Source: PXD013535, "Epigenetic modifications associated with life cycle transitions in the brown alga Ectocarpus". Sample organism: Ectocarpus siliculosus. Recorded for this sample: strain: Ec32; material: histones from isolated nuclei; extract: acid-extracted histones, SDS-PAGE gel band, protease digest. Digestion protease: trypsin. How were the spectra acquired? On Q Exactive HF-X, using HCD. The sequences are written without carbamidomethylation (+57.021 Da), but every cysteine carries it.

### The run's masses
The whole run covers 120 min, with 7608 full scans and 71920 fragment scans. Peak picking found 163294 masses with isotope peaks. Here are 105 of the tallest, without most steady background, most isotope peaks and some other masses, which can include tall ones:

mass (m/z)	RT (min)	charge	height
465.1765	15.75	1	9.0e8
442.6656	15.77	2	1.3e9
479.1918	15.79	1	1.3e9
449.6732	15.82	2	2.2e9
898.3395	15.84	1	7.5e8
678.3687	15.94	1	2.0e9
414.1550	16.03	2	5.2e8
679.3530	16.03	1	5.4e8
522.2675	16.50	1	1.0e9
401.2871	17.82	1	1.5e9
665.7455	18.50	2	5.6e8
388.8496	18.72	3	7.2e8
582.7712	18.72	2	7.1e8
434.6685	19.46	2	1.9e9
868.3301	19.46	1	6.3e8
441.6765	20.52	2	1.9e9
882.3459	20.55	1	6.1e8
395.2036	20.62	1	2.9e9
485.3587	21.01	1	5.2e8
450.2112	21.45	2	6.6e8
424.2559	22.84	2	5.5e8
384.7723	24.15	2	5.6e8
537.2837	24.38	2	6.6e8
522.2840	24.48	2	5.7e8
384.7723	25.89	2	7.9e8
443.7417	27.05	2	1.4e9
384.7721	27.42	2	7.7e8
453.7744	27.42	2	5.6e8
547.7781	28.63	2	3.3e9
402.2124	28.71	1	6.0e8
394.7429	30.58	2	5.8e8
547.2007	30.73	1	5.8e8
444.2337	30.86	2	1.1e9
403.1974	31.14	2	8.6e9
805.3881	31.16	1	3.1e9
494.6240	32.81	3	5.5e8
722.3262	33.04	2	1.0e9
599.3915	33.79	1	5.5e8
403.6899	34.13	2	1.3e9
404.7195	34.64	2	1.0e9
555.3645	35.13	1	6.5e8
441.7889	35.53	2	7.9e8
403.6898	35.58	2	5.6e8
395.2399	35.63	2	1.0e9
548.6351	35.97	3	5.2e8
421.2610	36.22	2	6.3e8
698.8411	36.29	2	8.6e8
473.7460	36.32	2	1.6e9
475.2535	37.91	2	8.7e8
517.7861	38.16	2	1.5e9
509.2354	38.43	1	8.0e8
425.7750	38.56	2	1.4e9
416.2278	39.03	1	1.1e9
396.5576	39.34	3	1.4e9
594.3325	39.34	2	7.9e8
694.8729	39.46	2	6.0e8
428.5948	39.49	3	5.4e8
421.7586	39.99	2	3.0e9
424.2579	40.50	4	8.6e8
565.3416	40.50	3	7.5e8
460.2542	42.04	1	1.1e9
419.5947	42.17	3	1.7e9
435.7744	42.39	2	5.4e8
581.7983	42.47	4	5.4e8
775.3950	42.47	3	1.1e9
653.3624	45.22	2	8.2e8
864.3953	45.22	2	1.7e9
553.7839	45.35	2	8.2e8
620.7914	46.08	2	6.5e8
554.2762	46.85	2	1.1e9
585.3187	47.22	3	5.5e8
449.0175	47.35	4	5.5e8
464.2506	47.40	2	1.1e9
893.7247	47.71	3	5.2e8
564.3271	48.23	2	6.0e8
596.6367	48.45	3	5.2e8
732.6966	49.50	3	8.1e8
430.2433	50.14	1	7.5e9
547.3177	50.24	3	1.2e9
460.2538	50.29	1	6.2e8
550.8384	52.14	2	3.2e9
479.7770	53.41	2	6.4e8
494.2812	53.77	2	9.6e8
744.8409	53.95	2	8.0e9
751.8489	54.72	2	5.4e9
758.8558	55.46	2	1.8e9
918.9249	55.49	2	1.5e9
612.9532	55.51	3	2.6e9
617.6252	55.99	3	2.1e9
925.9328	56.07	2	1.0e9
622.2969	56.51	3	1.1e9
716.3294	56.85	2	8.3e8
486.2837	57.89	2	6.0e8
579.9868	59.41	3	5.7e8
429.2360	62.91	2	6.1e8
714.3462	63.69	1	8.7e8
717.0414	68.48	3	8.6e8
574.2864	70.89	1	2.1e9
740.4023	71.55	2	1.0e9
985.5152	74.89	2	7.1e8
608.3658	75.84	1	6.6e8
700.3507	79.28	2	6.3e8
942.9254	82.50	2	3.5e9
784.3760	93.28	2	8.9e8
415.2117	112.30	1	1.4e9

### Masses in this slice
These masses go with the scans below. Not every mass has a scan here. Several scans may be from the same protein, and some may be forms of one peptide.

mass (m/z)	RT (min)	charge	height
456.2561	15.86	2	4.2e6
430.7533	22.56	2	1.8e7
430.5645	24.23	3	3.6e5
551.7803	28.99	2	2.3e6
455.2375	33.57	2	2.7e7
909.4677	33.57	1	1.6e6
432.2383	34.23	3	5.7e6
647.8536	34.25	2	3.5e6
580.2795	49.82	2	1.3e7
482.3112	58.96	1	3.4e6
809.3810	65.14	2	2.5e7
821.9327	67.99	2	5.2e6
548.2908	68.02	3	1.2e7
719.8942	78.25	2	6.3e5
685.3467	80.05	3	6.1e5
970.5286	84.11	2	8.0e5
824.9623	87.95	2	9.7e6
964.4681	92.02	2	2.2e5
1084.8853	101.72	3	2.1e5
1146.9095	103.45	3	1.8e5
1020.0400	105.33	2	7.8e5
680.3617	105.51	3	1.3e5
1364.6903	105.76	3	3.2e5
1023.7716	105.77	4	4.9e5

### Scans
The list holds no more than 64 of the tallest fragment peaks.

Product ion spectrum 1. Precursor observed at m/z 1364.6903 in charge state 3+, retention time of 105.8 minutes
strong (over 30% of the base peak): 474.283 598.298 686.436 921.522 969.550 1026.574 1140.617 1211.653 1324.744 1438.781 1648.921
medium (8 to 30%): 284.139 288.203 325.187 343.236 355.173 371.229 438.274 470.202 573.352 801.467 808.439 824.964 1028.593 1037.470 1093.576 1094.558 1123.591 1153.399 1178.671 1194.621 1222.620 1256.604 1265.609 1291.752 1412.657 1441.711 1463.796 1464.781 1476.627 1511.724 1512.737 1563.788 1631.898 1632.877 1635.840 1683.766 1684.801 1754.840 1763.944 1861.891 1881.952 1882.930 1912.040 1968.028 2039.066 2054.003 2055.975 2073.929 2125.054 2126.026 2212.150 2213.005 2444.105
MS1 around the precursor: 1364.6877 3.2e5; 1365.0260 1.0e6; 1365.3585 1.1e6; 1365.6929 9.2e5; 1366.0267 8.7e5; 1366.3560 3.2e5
Possible sequences:
1. SVALPWADKPLIGDGDM[Oxidation]VGDAGFDPLNLANGPADLVWLR	99%
Protein: Light harvesting complex protein (LHCP28, D7FPU7)
Interpreted peaks: 288.203 (y2+); 474.283 (y3+); 573.352 (y4+); 686.436 (y5+); 801.467 (y6+); 969.550 (y8+); 1026.574 (y9+); 1140.617 (y10+); 1211.653 (y11+); 1324.744 (y12+); 1438.781 (y13+); 1648.921 (y15+); 824.964 (y15++); 1763.944 (y16+); 1968.028 (y18+); 2039.066 (y19+); 371.229 (b4+); 1178.671 (b11+); 1291.752 (b12+); 1463.796 (b14+); 1635.840 (b16+); 1881.952 (b18+); 2054.003 (b20+); 1123.591 (y10-NH3+); 1194.621 (y11-NH3+); 1631.898 (y15-NH3+); 343.236 (a4+); 284.139 (internal PW); 325.187 (internal PLN); 438.274 (internal PLNL); 470.202 (internal PWAD); 598.298 (internal PWADK)

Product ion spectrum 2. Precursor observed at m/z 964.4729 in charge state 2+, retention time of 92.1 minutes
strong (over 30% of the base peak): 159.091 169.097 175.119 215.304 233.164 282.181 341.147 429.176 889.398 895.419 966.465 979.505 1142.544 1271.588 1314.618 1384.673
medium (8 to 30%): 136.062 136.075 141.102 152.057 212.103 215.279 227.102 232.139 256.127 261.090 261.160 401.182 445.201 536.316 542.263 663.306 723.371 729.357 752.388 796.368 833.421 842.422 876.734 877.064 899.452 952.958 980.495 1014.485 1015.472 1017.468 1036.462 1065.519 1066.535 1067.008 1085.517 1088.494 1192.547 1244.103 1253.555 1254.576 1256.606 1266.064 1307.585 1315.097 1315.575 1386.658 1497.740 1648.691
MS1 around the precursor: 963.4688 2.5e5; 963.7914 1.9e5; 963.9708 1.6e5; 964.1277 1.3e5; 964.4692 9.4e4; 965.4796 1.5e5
Possible sequences:
1. MEPAIIEGADFTDTFLR picked at isotope +2	99%
Protein: Thylakoid lumenal 15 kDa protein, chloroplast (p15) (Esi_0085_0095, D7G7U8)
Interpreted peaks: 175.119 (y1+); 536.316 (y4+); 752.388 (y6+); 899.452 (y7+); 1014.485 (y8+); 1085.517 (y9+); 1142.544 (y10+); 1271.588 (y11+); 1384.673 (y12+); 1497.740 (y13+); 833.421 (y15++); 261.090 (b2+); 429.176 (b4+); 542.263 (b5+); 1253.555 (y11-H2O+); 1254.576 (y11-NH3+); 401.182 (a4+); 282.181 (internal PAI)

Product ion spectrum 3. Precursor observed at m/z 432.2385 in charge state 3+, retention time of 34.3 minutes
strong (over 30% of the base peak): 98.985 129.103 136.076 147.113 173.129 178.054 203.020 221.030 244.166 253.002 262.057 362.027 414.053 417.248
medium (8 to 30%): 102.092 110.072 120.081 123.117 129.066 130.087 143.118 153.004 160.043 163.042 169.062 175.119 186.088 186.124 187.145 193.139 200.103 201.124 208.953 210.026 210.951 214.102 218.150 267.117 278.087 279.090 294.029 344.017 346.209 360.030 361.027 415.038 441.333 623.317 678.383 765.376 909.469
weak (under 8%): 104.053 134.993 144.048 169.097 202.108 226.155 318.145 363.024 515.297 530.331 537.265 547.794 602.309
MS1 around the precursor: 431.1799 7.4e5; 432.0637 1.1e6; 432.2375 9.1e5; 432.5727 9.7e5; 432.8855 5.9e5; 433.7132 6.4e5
Possible sequences:
1. SLGKTDYLAGAAK	99%
Protein: Light harvesting complex protein (LHCP28, D7FPU7)
Interpreted peaks: 147.113 (y1+); 218.150 (y2+); 346.209 (y4+); 417.248 (y5+); 530.331 (y6+); 909.469 (y9+); 547.794 (y11++); 201.124 (b2+); 602.309 (b6+); 765.376 (b7+); 129.103 (y1-H2O+); 130.087 (y1-NH3+); 173.129 (a2+); 200.103 (internal AGA); 136.076 (immonium Y)

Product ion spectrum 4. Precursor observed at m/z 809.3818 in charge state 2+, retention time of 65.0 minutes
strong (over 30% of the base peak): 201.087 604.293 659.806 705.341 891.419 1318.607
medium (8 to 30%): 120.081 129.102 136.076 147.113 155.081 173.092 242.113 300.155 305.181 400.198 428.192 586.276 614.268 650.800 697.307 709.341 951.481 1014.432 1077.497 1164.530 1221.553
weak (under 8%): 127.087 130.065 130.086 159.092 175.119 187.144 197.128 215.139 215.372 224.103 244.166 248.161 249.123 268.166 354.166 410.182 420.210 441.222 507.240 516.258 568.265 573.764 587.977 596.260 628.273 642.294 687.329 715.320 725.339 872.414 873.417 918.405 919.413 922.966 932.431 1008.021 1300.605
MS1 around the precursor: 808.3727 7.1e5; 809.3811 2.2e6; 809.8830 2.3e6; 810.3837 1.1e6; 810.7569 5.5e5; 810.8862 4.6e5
Possible sequences:
1. AEVPGSWWTPSDGTK	99%
Protein: Light harvesting complex protein (LHCP28, D7FPU7)
Interpreted peaks: 147.113 (y1+); 248.161 (y2+); 305.181 (y3+); 420.210 (y4+); 507.240 (y5+); 604.293 (y6+); 705.341 (y7+); 891.419 (y8+); 1077.497 (y9+); 1164.530 (y10+); 1221.553 (y11+); 1318.607 (y12+); 659.806 (y12++); 709.341 (y13++); 201.087 (b2+); 300.155 (b3+); 129.102 (y1-H2O+); 130.086 (y1-NH3+); 687.329 (y7-H2O+); 873.417 (y8-H2O+); 573.764 (y10-H2O++); 1300.605 (y12-H2O+); 650.800 (y12-H2O++); 173.092 (a2+); 127.087 (internal PG-CO); 155.081 (internal PG); 197.128 (internal VP); 224.103 (internal PGS-H2O); 242.113 (internal PGS); 428.192 (internal PGSW); 614.268 (internal PGSWW); 715.320 (internal PGSWWT); 159.092 (immonium W)

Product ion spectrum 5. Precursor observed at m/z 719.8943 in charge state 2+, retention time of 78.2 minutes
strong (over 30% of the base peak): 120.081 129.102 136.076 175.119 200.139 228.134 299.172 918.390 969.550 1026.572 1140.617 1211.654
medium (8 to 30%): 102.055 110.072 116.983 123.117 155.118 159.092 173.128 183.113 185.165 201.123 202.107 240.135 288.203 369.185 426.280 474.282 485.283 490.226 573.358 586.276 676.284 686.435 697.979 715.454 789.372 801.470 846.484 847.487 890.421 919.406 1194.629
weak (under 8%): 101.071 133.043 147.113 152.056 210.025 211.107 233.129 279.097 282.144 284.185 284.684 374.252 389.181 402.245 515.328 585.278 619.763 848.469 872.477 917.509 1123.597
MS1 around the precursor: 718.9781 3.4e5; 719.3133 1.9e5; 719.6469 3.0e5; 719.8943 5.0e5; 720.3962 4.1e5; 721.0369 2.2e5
Relative to scan 1, this peptide measures about 2653.28 Da lighter. The peaks in common include that scan's y2+, y3+, y5+, y6+, y8+, y9+, y10+ and y11+.
Possible sequences:
1. NLANGPADLVWLR	99%
Protein: Light harvesting complex protein (LHCP28, D7FPU7)
Interpreted peaks: 175.119 (y1+); 288.203 (y2+); 474.282 (y3+); 686.435 (y5+); 801.470 (y6+); 969.550 (y8+); 485.283 (y8++); 1026.572 (y9+); 1140.617 (y10+); 1211.654 (y11+); 228.134 (b2+); 299.172 (b3+); 1123.597 (y10-NH3+); 1194.629 (y11-NH3+); 211.107 (b2-NH3+); 282.144 (b3-NH3+); 200.139 (a2+); 159.092 (immonium W)

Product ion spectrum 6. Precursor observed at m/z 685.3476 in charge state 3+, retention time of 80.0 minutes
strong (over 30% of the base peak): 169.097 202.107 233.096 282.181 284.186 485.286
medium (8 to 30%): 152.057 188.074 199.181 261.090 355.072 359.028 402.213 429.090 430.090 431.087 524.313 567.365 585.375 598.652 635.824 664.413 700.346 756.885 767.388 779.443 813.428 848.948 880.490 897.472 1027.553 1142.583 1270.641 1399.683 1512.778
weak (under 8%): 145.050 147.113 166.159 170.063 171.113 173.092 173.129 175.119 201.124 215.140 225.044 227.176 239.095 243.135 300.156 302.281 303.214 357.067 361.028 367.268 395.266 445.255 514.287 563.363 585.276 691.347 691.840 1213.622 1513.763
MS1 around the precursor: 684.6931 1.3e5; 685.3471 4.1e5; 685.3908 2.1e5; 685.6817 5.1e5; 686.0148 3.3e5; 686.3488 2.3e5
Possible sequences:
1. MEPAIIEGADFTDTFLRK	99%
Protein: Thylakoid lumenal 15 kDa protein, chloroplast (p15) (Esi_0085_0095, D7G7U8)
Interpreted peaks: 147.113 (y1+); 303.214 (y2+); 563.363 (y4+); 664.413 (y5+); 779.443 (y6+); 880.490 (y7+); 1027.553 (y8+); 514.287 (y8++); 1142.583 (y9+); 1213.622 (y10+); 1270.641 (y11+); 635.824 (y11++); 1399.683 (y12+); 700.346 (y12++); 1512.778 (y13+); 756.885 (y13++); 813.428 (y14++); 848.948 (y15++); 897.472 (y16++); 598.652 (y16+++); 261.090 (b2+); 691.347 (y12-H2O++); 691.840 (y12-NH3++); 233.096 (a2+); 282.181 (internal PAI); 300.156 (internal IEG); 395.266 (internal PAII)

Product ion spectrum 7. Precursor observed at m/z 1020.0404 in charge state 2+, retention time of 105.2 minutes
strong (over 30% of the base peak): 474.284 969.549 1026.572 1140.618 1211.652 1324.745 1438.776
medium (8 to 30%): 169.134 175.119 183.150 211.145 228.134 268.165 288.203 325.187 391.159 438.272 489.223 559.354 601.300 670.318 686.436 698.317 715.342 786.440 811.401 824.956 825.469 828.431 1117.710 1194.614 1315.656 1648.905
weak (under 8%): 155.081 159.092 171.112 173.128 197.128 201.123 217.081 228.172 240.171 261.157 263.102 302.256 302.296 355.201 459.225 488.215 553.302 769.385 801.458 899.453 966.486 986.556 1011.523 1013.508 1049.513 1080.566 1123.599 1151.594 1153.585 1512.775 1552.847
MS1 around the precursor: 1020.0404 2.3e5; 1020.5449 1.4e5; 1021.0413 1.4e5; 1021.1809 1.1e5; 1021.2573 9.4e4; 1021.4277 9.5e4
Compared with scan 5, this peptide measures about 600.29 Da heavier. The peaks in common include scan 5's y2+, y3+, y5+, y6+, y8+, y9+, y10+ and y11+. Moved by the same mass: that scan's b2+ to 828.431 (b8+ here), b3+ to 899.453 (b9+ here).
Possible sequences:
1. AGFDPLNLANGPADLVWLR	99%
Protein: Light harvesting complex protein (LHCP28, D7FPU7)
Interpreted peaks: 175.119 (y1+); 288.203 (y2+); 474.284 (y3+); 686.436 (y5+); 801.458 (y6+); 969.549 (y8+); 1026.572 (y9+); 1140.618 (y10+); 1211.652 (y11+); 1324.745 (y12+); 1438.776 (y13+); 1648.905 (y15+); 824.956 (y15++); 391.159 (b4+); 488.215 (b5+); 601.300 (b6+); 715.342 (b7+); 828.431 (b8+); 899.453 (b9+); 1013.508 (b10+); 1123.599 (y10-NH3+); 1194.614 (y11-NH3+); 698.317 (b7-NH3+); 811.401 (b8-NH3+); 1011.523 (prec-NH3++); 155.081 (internal GP); 183.150 (internal PL-CO); 211.145 (internal PL); 228.134 (internal LN); 263.102 (internal FD); 325.187 (internal PLN); 438.272 (internal PLNL); 159.092 (immonium W)

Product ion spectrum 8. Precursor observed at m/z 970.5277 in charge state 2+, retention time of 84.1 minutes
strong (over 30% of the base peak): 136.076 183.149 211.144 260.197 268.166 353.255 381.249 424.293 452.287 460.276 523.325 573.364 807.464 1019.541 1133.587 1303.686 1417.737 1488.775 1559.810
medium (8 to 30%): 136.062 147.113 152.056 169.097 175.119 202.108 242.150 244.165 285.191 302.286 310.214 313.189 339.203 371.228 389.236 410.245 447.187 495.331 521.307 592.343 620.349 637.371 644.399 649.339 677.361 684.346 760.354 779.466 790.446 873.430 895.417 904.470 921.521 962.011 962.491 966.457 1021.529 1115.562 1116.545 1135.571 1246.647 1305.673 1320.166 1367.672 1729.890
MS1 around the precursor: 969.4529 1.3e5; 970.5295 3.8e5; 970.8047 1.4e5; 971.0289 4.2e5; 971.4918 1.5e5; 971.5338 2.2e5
Possible sequences:
1. PLGLAANGINPDYALAELK	99%
Protein: Light harvesting complex protein (LHCP28, D7FPU7)
Interpreted peaks: 147.113 (y1+); 260.197 (y2+); 389.236 (y3+); 460.276 (y4+); 573.364 (y5+); 644.399 (y6+); 1019.541 (y9+); 1246.647 (y11+); 1303.686 (y12+); 1417.737 (y13+); 1488.775 (y14+); 1559.810 (y15+); 1729.890 (y17+); 211.144 (b2+); 268.166 (b3+); 381.249 (b4+); 452.287 (b5+); 523.325 (b6+); 637.371 (b7+); 807.464 (b9+); 921.521 (b10+); 1133.587 (b12+); 1367.672 (b14+); 371.228 (y3-H2O+); 904.470 (y8-H2O+); 1115.562 (y10-H2O+); 1116.545 (y10-NH3+); 620.349 (b7-NH3+); 677.361 (b8-NH3+); 790.446 (b9-NH3+); 183.149 (a2+); 353.255 (a4+); 424.293 (a5+); 495.331 (a6+); 962.011 (prec-NH3++); 242.150 (internal GLA); 313.189 (internal GLAA); 447.187 (internal PDYA); 136.076 (immonium Y)

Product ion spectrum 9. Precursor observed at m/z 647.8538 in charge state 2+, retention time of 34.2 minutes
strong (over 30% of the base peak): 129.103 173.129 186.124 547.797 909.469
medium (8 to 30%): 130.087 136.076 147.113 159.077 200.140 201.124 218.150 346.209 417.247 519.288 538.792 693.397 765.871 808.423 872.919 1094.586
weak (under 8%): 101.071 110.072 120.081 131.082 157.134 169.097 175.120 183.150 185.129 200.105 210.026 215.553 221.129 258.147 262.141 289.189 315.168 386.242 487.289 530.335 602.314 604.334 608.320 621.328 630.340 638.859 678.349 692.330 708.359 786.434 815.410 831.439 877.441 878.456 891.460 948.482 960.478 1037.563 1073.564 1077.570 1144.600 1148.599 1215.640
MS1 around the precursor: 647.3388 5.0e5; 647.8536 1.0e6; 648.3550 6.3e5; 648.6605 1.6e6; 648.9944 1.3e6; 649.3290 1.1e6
The same neutral mass as scan 3, in a different charge state and at about the same time. Recurring here: that scan's b6+, y1+, y2+, y4+, y5+, y6+, y9+ and y11++.
Possible sequences:
1. SLGKTDYLAGAAK	99%
Protein: Light harvesting complex protein (LHCP28, D7FPU7)
Interpreted peaks: 147.113 (y1+); 218.150 (y2+); 289.189 (y3+); 346.209 (y4+); 417.247 (y5+); 530.335 (y6+); 693.397 (y7+); 808.423 (y8+); 909.469 (y9+); 1037.563 (y10+); 519.288 (y10++); 1094.586 (y11+); 547.797 (y11++); 604.334 (y12++); 201.124 (b2+); 258.147 (b3+); 386.242 (b4+); 487.289 (b5+); 602.314 (b6+); 878.456 (b8+); 1077.570 (b11+); 1148.599 (b12+); 129.103 (y1-H2O+); 130.087 (y1-NH3+); 200.140 (y2-H2O+); 891.460 (y9-H2O+); 538.792 (y11-H2O++); 173.129 (a2+); 638.859 (prec-H2O++); 157.134 (internal LA-CO); 185.129 (internal LA); 186.124 (internal GK); 200.105 (internal AGA); 136.076 (immonium Y)

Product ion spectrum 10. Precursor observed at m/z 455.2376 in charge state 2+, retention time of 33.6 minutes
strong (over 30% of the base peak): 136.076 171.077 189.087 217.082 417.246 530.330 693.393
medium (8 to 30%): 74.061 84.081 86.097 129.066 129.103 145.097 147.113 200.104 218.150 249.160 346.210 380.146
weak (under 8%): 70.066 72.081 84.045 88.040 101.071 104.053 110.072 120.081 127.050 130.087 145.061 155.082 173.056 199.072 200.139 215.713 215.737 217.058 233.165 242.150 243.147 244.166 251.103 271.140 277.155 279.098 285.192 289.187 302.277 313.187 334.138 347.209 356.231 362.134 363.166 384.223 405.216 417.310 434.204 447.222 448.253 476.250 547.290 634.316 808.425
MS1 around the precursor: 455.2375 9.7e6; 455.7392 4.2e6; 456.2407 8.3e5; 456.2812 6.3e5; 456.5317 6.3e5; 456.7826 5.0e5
Against scan 9, this peptide measures about 385.23 Da lighter. Recurring here: that scan's y1+, y2+, y3+, y4+, y5+, y6+, y7+ and y8+. Moved by the same mass: scan 9's b6+ to 217.082 (b2+ here).
Possible sequences:
1. TDYLAGAAK	99%
Protein: Light harvesting complex protein (LHCP28, D7FPU7)
Interpreted peaks: 147.113 (y1+); 218.150 (y2+); 289.187 (y3+); 346.210 (y4+); 417.246 (y5+); 530.330 (y6+); 693.393 (y7+); 808.425 (y8+); 217.082 (b2+); 380.146 (b3+); 129.103 (y1-H2O+); 130.087 (y1-NH3+); 200.139 (y2-H2O+); 199.072 (b2-H2O+); 362.134 (b3-H2O+); 74.061 (a1+); 189.087 (a2+); 101.071 (internal AG-CO); 129.066 (internal AG); 200.104 (internal AGA); 242.150 (internal LAG); 249.160 (internal YL-CO); 251.103 (internal DY-CO); 271.140 (internal AGAA); 277.155 (internal YL); 279.098 (internal DY); 313.187 (internal LAGA); 405.216 (internal YLAG); 84.081 (immonium K-NH3); 86.097 (immonium L/I); 88.040 (immonium D); 136.076 (immonium Y)

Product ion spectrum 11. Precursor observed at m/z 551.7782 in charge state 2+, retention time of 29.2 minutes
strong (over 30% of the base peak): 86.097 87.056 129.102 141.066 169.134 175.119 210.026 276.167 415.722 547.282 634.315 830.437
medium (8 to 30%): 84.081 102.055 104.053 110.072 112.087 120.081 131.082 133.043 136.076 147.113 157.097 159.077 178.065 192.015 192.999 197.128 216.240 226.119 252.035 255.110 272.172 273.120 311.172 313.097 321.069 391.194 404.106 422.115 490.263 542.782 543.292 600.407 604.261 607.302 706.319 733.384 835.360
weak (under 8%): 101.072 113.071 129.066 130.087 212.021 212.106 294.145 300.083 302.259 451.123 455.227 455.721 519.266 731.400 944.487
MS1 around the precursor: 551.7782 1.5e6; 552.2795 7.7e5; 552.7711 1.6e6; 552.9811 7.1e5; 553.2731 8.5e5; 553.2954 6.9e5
Possible sequences:
1. GTNPVSGVDTR	99%
Protein: Thylakoid lumenal 15 kDa protein, chloroplast (p15) (Esi_0085_0095, D7G7U8)
Interpreted peaks: 175.119 (y1+); 276.167 (y2+); 391.194 (y3+); 490.263 (y4+); 547.282 (y5+); 634.315 (y6+); 733.384 (y7+); 830.437 (y8+); 415.722 (y8++); 944.487 (y9+); 159.077 (b2+); 273.120 (b3+); 141.066 (b2-H2O+); 255.110 (b3-H2O+); 131.082 (a2+); 129.102 (internal GV-CO); 157.097 (internal GV); 169.134 (internal PV-CO); 197.128 (internal PV); 311.172 (internal NPV); 87.056 (immonium N); 112.087 (immonium R-NH3)

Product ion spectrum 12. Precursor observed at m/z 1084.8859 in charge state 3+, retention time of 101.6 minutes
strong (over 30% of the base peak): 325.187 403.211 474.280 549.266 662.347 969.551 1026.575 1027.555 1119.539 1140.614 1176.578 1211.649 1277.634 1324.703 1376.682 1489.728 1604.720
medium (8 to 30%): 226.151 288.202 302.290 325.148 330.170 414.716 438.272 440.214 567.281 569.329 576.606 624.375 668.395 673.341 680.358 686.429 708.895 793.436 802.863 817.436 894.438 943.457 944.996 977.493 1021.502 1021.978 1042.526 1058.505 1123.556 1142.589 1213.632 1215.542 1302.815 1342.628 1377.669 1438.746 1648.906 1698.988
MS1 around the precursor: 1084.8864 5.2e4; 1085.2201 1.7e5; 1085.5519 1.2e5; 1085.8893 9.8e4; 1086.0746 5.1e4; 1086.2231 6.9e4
Compared with scan 1, the neutral mass is about 839.41 Da lighter. Shared peaks include that scan's y2+, y3+, y5+, y8+, y9+, y10+, y11+ and y15+. Moved by the same mass: scan 1's b14+ to 624.375 (b6+ here), b18+ to 1042.526 (b10+ here).
Possible sequences:
1. KPLIGDGDM[Oxidation]VGDAGFDPLNLANGPADLVWLR	90%
Protein: Light harvesting complex protein (LHCP28, D7FPU7)
Interpreted peaks: 288.202 (y2+); 474.280 (y3+); 686.429 (y5+); 969.551 (y8+); 1026.575 (y9+); 1140.614 (y10+); 1211.649 (y11+); 1648.906 (y15+); 226.151 (b2+); 624.375 (b6+); 943.457 (b9+); 1042.526 (b10+); 1342.628 (b14+); 1604.720 (b16+); 802.863 (b16++); 1021.502 (b20++); 1277.634 (y24-H2O++); 325.187 (internal PLN); 438.272 (internal PLNL); 440.214 (internal DPLN)

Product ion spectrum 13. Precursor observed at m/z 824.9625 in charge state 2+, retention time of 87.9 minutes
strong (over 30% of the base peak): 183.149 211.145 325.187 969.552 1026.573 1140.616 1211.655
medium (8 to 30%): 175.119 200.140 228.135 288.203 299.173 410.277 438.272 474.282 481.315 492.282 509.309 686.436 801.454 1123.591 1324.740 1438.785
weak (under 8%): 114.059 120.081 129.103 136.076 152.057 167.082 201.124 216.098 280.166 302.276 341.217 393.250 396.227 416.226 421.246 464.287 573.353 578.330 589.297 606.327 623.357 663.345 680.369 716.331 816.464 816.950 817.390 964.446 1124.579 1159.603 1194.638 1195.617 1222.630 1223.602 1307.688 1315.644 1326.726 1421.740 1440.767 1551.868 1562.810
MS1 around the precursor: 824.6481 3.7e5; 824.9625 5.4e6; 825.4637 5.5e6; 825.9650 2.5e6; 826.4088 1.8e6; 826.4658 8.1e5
Against scan 5, the neutral mass is about 210.14 Da heavier. Recurring here: that scan's y1+, y2+, y3+, y5+, y8+, y9+, y10+ and y11+. Shifted by that mass: that scan's b2+ to 438.272 (b4+ here), b3+ to 509.309 (b5+ here).
Possible sequences:
1. PLNLANGPADLVWLR	99%
Protein: Light harvesting complex protein (LHCP28, D7FPU7)
Interpreted peaks: 175.119 (y1+); 288.203 (y2+); 474.282 (y3+); 573.353 (y4+); 686.436 (y5+); 969.552 (y8+); 1026.573 (y9+); 1140.616 (y10+); 1211.655 (y11+); 606.327 (y11++); 1324.740 (y12+); 1438.785 (y13+); 1551.868 (y14+); 211.145 (b2+); 325.187 (b3+); 438.272 (b4+); 509.309 (b5+); 623.357 (b6+); 680.369 (b7+); 1123.591 (y10-NH3+); 1194.638 (y11-NH3+); 421.246 (b4-NH3+); 492.282 (b5-NH3+); 663.345 (b7-NH3+); 183.149 (a2+); 410.277 (a4+); 481.315 (a5+); 200.140 (internal LN-CO); 228.135 (internal LN); 299.173 (internal NLA); 341.217 (internal LNL)

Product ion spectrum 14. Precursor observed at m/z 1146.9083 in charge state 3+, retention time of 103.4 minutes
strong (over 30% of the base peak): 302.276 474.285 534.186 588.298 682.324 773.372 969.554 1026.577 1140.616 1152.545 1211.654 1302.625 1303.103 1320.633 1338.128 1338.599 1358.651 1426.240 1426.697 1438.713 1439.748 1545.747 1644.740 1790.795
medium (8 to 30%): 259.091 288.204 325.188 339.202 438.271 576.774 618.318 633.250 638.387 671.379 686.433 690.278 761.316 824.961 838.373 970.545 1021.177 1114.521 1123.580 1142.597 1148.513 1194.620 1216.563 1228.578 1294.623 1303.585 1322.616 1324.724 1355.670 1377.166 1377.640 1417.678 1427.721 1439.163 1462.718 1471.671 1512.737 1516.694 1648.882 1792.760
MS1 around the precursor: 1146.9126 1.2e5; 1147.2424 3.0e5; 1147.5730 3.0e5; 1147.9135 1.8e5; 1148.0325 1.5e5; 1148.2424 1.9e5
Against scan 12, this peptide measures about 186.07 Da heavier. Recurring here: scan 12's y2+, y3+, y5+, y8+, y9+, y10+ and y11+. Shifted by that mass, divided by the ion's charge: scan 12's b10+ to 1228.578 (b12+ here), b16+ to 1790.795 (b18+ here), b20++ to 1114.521 (b22++ here).
Possible sequences:
1. ADKPLIGDGDM[Oxidation]VGDAGFDPLNLANGPADLVWLR	90%
Protein: Light harvesting complex protein (LHCP28, D7FPU7)
Interpreted peaks: 288.204 (y2+); 474.285 (y3+); 686.433 (y5+); 969.554 (y8+); 1026.577 (y9+); 1140.616 (y10+); 1211.654 (y11+); 1324.724 (y12+); 824.961 (y15++); 638.387 (b6+); 1228.578 (b12+); 1471.671 (b15+); 838.373 (b17++); 1790.795 (b18+); 1114.521 (b22++); 1377.166 (b28++); 1123.580 (y10-NH3+); 1194.620 (y11-NH3+); 339.202 (b7-H2O++); 325.188 (internal PLN); 438.271 (internal PLNL)

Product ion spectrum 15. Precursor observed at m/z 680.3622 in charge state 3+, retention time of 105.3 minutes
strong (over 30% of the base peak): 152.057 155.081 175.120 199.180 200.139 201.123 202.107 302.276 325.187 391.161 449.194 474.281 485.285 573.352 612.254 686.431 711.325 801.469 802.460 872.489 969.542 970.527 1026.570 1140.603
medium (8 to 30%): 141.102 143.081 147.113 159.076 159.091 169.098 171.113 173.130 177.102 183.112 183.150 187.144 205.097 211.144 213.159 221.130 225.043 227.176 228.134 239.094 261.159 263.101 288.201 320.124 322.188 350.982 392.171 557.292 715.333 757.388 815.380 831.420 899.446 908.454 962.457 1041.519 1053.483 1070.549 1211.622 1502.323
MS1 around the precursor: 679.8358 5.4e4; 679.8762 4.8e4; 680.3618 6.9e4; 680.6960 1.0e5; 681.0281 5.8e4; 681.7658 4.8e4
The same neutral mass as scan 7, in a different charge state and at about the same time. Shared peaks include that scan's y1+, y2+, y3+, y5+, y6+, y8+, y9+ and y10+.
Possible sequences:
1. AGFDPLNLANGPADLVWLR	99%
Protein: Light harvesting complex protein (LHCP28, D7FPU7)
Interpreted peaks: 175.120 (y1+); 288.201 (y2+); 474.281 (y3+); 573.352 (y4+); 686.431 (y5+); 801.469 (y6+); 872.489 (y7+); 969.542 (y8+); 485.285 (y8++); 1026.570 (y9+); 1140.603 (y10+); 391.161 (b4+); 715.333 (b7+); 899.446 (b9+); 1053.483 (b11-NH3+); 320.124 (internal GFD); 325.187 (internal PLN); 159.091 (immonium W)

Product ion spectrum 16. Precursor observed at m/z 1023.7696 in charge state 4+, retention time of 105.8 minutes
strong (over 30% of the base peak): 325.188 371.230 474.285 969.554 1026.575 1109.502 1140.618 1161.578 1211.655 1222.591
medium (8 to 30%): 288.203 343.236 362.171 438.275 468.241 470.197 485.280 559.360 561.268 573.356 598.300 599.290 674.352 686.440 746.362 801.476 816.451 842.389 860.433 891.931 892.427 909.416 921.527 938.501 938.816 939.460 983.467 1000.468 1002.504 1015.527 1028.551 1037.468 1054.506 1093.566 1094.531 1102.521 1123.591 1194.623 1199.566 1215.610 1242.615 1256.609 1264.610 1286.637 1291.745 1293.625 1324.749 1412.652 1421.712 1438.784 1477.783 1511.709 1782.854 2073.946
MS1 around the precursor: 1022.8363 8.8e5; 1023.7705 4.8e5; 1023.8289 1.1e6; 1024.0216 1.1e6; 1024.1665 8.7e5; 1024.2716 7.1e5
Same neutral mass as scan 1, at another charge and at about the same time. Shared peaks include that scan's y5+, y6+, y8+, y9+, y10+, y11+, y12+ and y13+.
Possible sequences:
1. SVALPWADKPLIGDGDM[Oxidation]VGDAGFDPLNLANGPADLVWLR	90%
Protein: Light harvesting complex protein (LHCP28, D7FPU7)
Interpreted peaks: 288.203 (y2+); 474.285 (y3+); 573.356 (y4+); 686.440 (y5+); 801.476 (y6+); 969.554 (y8+); 485.280 (y8++); 1026.575 (y9+); 1140.618 (y10+); 1211.655 (y11+); 1324.749 (y12+); 1438.784 (y13+); 1286.637 (y24++); 371.230 (b4+); 1291.745 (b12+); 1782.854 (b17+); 891.931 (b17++); 1222.591 (b24++); 1123.591 (y10-NH3+); 1194.623 (y11-NH3+); 816.451 (y15-NH3++); 1054.506 (b21-NH3++); 343.236 (a4+); 325.188 (internal PLN); 438.275 (internal PLNL); 598.300 (internal PWADK); 892.427 (b17++ iso1)

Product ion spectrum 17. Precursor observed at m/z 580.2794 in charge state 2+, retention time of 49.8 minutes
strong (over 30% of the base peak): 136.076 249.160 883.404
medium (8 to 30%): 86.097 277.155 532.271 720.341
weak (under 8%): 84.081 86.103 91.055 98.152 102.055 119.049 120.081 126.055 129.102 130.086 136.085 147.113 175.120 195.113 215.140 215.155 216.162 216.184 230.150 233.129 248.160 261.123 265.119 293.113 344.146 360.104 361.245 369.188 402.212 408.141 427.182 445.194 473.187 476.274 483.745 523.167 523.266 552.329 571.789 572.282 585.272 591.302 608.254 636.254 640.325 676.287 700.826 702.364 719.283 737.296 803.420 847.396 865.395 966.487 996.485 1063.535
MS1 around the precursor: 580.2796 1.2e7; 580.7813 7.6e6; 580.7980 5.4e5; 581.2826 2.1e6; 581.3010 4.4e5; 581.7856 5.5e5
Possible sequences:
1. YLYEDDLTK	99%
Protein: Light harvesting complex protein (LHCP28, D7FPU7)
Interpreted peaks: 147.113 (y1+); 248.160 (y2+); 361.245 (y3+); 476.274 (y4+); 591.302 (y5+); 720.341 (y6+); 883.404 (y7+); 996.485 (y8+); 277.155 (b2+); 129.102 (y1-H2O+); 130.086 (y1-NH3+); 230.150 (y2-H2O+); 865.395 (y7-H2O+); 249.160 (a2+); 215.140 (internal LT); 265.119 (internal YE-CO); 293.113 (internal YE); 344.146 (internal DDL); 360.104 (internal EDD); 408.141 (internal YED); 445.194 (internal DDLT); 473.187 (internal EDDL); 523.167 (internal YEDD); 84.081 (immonium K-NH3); 86.097 (immonium L/I); 102.055 (immonium E); 136.076 (immonium Y)

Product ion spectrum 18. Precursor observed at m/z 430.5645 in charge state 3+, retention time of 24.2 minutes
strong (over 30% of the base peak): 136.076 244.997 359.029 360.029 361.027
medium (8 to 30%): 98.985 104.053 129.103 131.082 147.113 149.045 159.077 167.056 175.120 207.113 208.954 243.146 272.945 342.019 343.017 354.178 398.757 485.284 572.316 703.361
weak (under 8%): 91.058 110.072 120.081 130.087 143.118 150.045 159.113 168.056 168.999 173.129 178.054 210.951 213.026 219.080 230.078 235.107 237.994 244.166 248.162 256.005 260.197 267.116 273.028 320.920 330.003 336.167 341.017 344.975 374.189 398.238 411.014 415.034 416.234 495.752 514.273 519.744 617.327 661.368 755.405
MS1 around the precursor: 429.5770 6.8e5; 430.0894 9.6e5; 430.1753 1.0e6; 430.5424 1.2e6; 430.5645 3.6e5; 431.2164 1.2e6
Possible sequences:
1. LSVGAASTGDKGAR	35%
2. GAIRSGPRAEM[Oxidation]K picked at isotope +1	5%
3. anything else	60%
Different peptides fit this precursor.
Protein: Thylakoid lumenal 15 kDa protein, chloroplast (p15) (Esi_0085_0095, D7G7U8), if the peptide is right
Interpreted peaks for the first candidate: 175.120 (y1+); 495.752 (y11++); 173.129 (a2+)

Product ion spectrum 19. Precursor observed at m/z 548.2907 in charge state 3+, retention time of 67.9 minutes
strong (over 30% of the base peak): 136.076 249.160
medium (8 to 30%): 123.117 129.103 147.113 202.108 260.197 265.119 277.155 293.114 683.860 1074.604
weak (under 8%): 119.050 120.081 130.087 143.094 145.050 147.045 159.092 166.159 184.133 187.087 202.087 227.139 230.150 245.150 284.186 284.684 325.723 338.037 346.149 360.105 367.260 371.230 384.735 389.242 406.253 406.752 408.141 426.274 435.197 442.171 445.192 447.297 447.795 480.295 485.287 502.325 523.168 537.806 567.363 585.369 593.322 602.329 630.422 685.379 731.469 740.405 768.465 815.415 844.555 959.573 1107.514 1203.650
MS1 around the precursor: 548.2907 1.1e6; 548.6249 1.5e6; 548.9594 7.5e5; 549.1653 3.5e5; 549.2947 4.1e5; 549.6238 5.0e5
Relative to scan 17, this peptide measures about 483.31 Da heavier. The peaks in common include scan 17's b2+ and y1+. Moved by the same mass: scan 17's y2+ to 731.469 (y6+ here), y3+ to 844.555 (y7+ here), y4+ to 959.573 (y8+ here), y5+ to 1074.604 (y9+ here), y6+ to 1203.650 (y10+ here).
Possible sequences:
1. YLYEDDLTKLELK	99%
Protein: Light harvesting complex protein (LHCP28, D7FPU7)
Interpreted peaks: 147.113 (y1+); 260.197 (y2+); 389.242 (y3+); 502.325 (y4+); 630.422 (y5+); 731.469 (y6+); 844.555 (y7+); 959.573 (y8+); 480.295 (y8++); 1074.604 (y9+); 537.806 (y9++); 1203.650 (y10+); 602.329 (y10++); 683.860 (y11++); 740.405 (y12++); 277.155 (b2+); 129.103 (y1-H2O+); 130.087 (y1-NH3+); 371.230 (y3-H2O+); 593.322 (y10-H2O++); 249.160 (a2+); 230.150 (internal TK); 265.119 (internal YE-CO); 293.114 (internal YE); 360.105 (internal EDD); 408.141 (internal YED); 445.192 (internal DDLT); 523.168 (internal YEDD); 136.076 (immonium Y)

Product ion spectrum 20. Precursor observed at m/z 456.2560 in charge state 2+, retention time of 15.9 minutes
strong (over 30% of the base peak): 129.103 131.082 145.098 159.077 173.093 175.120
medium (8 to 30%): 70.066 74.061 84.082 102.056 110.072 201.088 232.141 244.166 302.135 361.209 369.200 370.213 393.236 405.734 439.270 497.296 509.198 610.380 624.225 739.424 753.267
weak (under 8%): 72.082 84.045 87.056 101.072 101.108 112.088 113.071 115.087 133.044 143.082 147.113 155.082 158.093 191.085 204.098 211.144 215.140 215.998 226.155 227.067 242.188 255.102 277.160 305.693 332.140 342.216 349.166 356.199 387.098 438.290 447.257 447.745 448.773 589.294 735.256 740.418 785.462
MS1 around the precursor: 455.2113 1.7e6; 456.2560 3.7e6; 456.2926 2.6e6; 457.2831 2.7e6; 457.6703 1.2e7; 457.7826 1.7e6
Possible sequences:
1. TAELKHGR	99%
Protein: Light harvesting complex protein (LHCP28, D7FPU7)
Interpreted peaks: 175.120 (y1+); 232.141 (y2+); 369.200 (y3+); 497.296 (y4+); 610.380 (y5+); 305.693 (y5++); 739.424 (y6+); 370.213 (y6++); 405.734 (y7++); 173.093 (b2+); 302.135 (b3+); 158.093 (y1-NH3+); 361.209 (y6-H2O++); 155.082 (b2-H2O+); 74.061 (a1+); 145.098 (a2+); 447.257 (prec-H2O++); 447.745 (prec-NH3++); 84.045 (immonium E-H2O); 84.082 (immonium K-NH3); 101.108 (immonium K); 102.056 (immonium E); 110.072 (immonium H); 112.088 (immonium R-NH3)

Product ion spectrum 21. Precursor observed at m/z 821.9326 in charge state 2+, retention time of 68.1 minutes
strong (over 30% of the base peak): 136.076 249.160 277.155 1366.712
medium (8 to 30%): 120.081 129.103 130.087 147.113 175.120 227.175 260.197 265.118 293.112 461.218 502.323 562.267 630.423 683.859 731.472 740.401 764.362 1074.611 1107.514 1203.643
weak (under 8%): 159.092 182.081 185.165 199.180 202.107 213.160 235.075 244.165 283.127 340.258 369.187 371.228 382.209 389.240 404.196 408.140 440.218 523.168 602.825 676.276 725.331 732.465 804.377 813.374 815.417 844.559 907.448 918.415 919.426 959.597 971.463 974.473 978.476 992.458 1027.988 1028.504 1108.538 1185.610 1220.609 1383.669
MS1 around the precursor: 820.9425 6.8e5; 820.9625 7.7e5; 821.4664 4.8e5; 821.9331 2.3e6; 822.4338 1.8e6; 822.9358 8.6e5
Same neutral mass as scan 19, at another charge and at about the same time. Recurring here: that scan's y4+, y5+, y6+, y7+, y9+, y10+, y11++ and y12++.
Possible sequences:
1. YLYEDDLTKLELK	99%
Protein: Light harvesting complex protein (LHCP28, D7FPU7)
Interpreted peaks: 147.113 (y1+); 260.197 (y2+); 389.240 (y3+); 502.323 (y4+); 630.423 (y5+); 731.472 (y6+); 844.559 (y7+); 1074.611 (y9+); 1203.643 (y10+); 1366.712 (y11+); 683.859 (y11++); 740.401 (y12++); 277.155 (b2+); 440.218 (b3+); 1383.669 (b11+); 129.103 (y1-H2O+); 130.087 (y1-NH3+); 371.228 (y3-H2O+); 562.267 (b9-H2O++); 249.160 (a2+); 265.118 (internal YE-CO); 293.112 (internal YE); 408.140 (internal YED); 523.168 (internal YEDD); 136.076 (immonium Y)

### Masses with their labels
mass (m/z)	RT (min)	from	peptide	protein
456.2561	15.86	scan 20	TAELKHGR	LHCP28
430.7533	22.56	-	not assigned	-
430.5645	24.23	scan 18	LSVGAASTGDKGAR (only a guess)	Thylakoid lumenal 15 kDa protein, chloroplast (p15) (D7G7U8), if the peptide is right
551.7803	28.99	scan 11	GTNPVSGVDTR	Thylakoid lumenal 15 kDa protein, chloroplast (p15) (D7G7U8)
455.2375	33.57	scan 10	TDYLAGAAK	LHCP28
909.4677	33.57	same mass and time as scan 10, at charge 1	TDYLAGAAK	LHCP28
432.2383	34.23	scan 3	SLGKTDYLAGAAK	LHCP28
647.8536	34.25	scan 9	SLGKTDYLAGAAK	LHCP28
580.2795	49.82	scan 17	YLYEDDLTK	LHCP28
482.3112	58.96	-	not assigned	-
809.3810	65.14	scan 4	AEVPGSWWTPSDGTK	LHCP28
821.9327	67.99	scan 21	YLYEDDLTKLELK	LHCP28
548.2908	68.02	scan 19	YLYEDDLTKLELK	LHCP28
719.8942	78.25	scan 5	NLANGPADLVWLR	LHCP28
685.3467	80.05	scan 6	MEPAIIEGADFTDTFLRK	Thylakoid lumenal 15 kDa protein, chloroplast (p15) (D7G7U8)
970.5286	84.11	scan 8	PLGLAANGINPDYALAELK	LHCP28
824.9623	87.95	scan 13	PLNLANGPADLVWLR	LHCP28
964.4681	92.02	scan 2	MEPAIIEGADFTDTFLR picked at isotope +2	Thylakoid lumenal 15 kDa protein, chloroplast (p15) (D7G7U8)
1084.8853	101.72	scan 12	KPLIGDGDM[Oxidation]VGDAGFDPLNLANGPADLVWLR	LHCP28
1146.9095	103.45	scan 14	ADKPLIGDGDM[Oxidation]VGDAGFDPLNLANGPADLVWLR	LHCP28
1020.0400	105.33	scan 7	AGFDPLNLANGPADLVWLR	LHCP28
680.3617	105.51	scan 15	AGFDPLNLANGPADLVWLR	LHCP28
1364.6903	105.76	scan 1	SVALPWADKPLIGDGDM[Oxidation]VGDAGFDPLNLANGPADLVWLR	LHCP28
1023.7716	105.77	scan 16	SVALPWADKPLIGDGDM[Oxidation]VGDAGFDPLNLANGPADLVWLR	LHCP28

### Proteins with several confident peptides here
- Scans 1, 3, 4, 5, 7, 8, 9, 10, 12, 13, 14, 15, 16, 17, 19, 20 and 21: 13 peptides of Light harvesting complex protein (LHCP28, D7FPU7). These scans cover residues 38-99, 169-181, 184-196 and 221-239 of its 272 residues.
- Scans 2, 6 and 11: 3 peptides of Thylakoid lumenal 15 kDa protein, chloroplast (p15) (Esi_0085_0095, D7G7U8). These scans cover residues 198-215 and 229-239 of its 245 residues. Scan 18 may belong here too.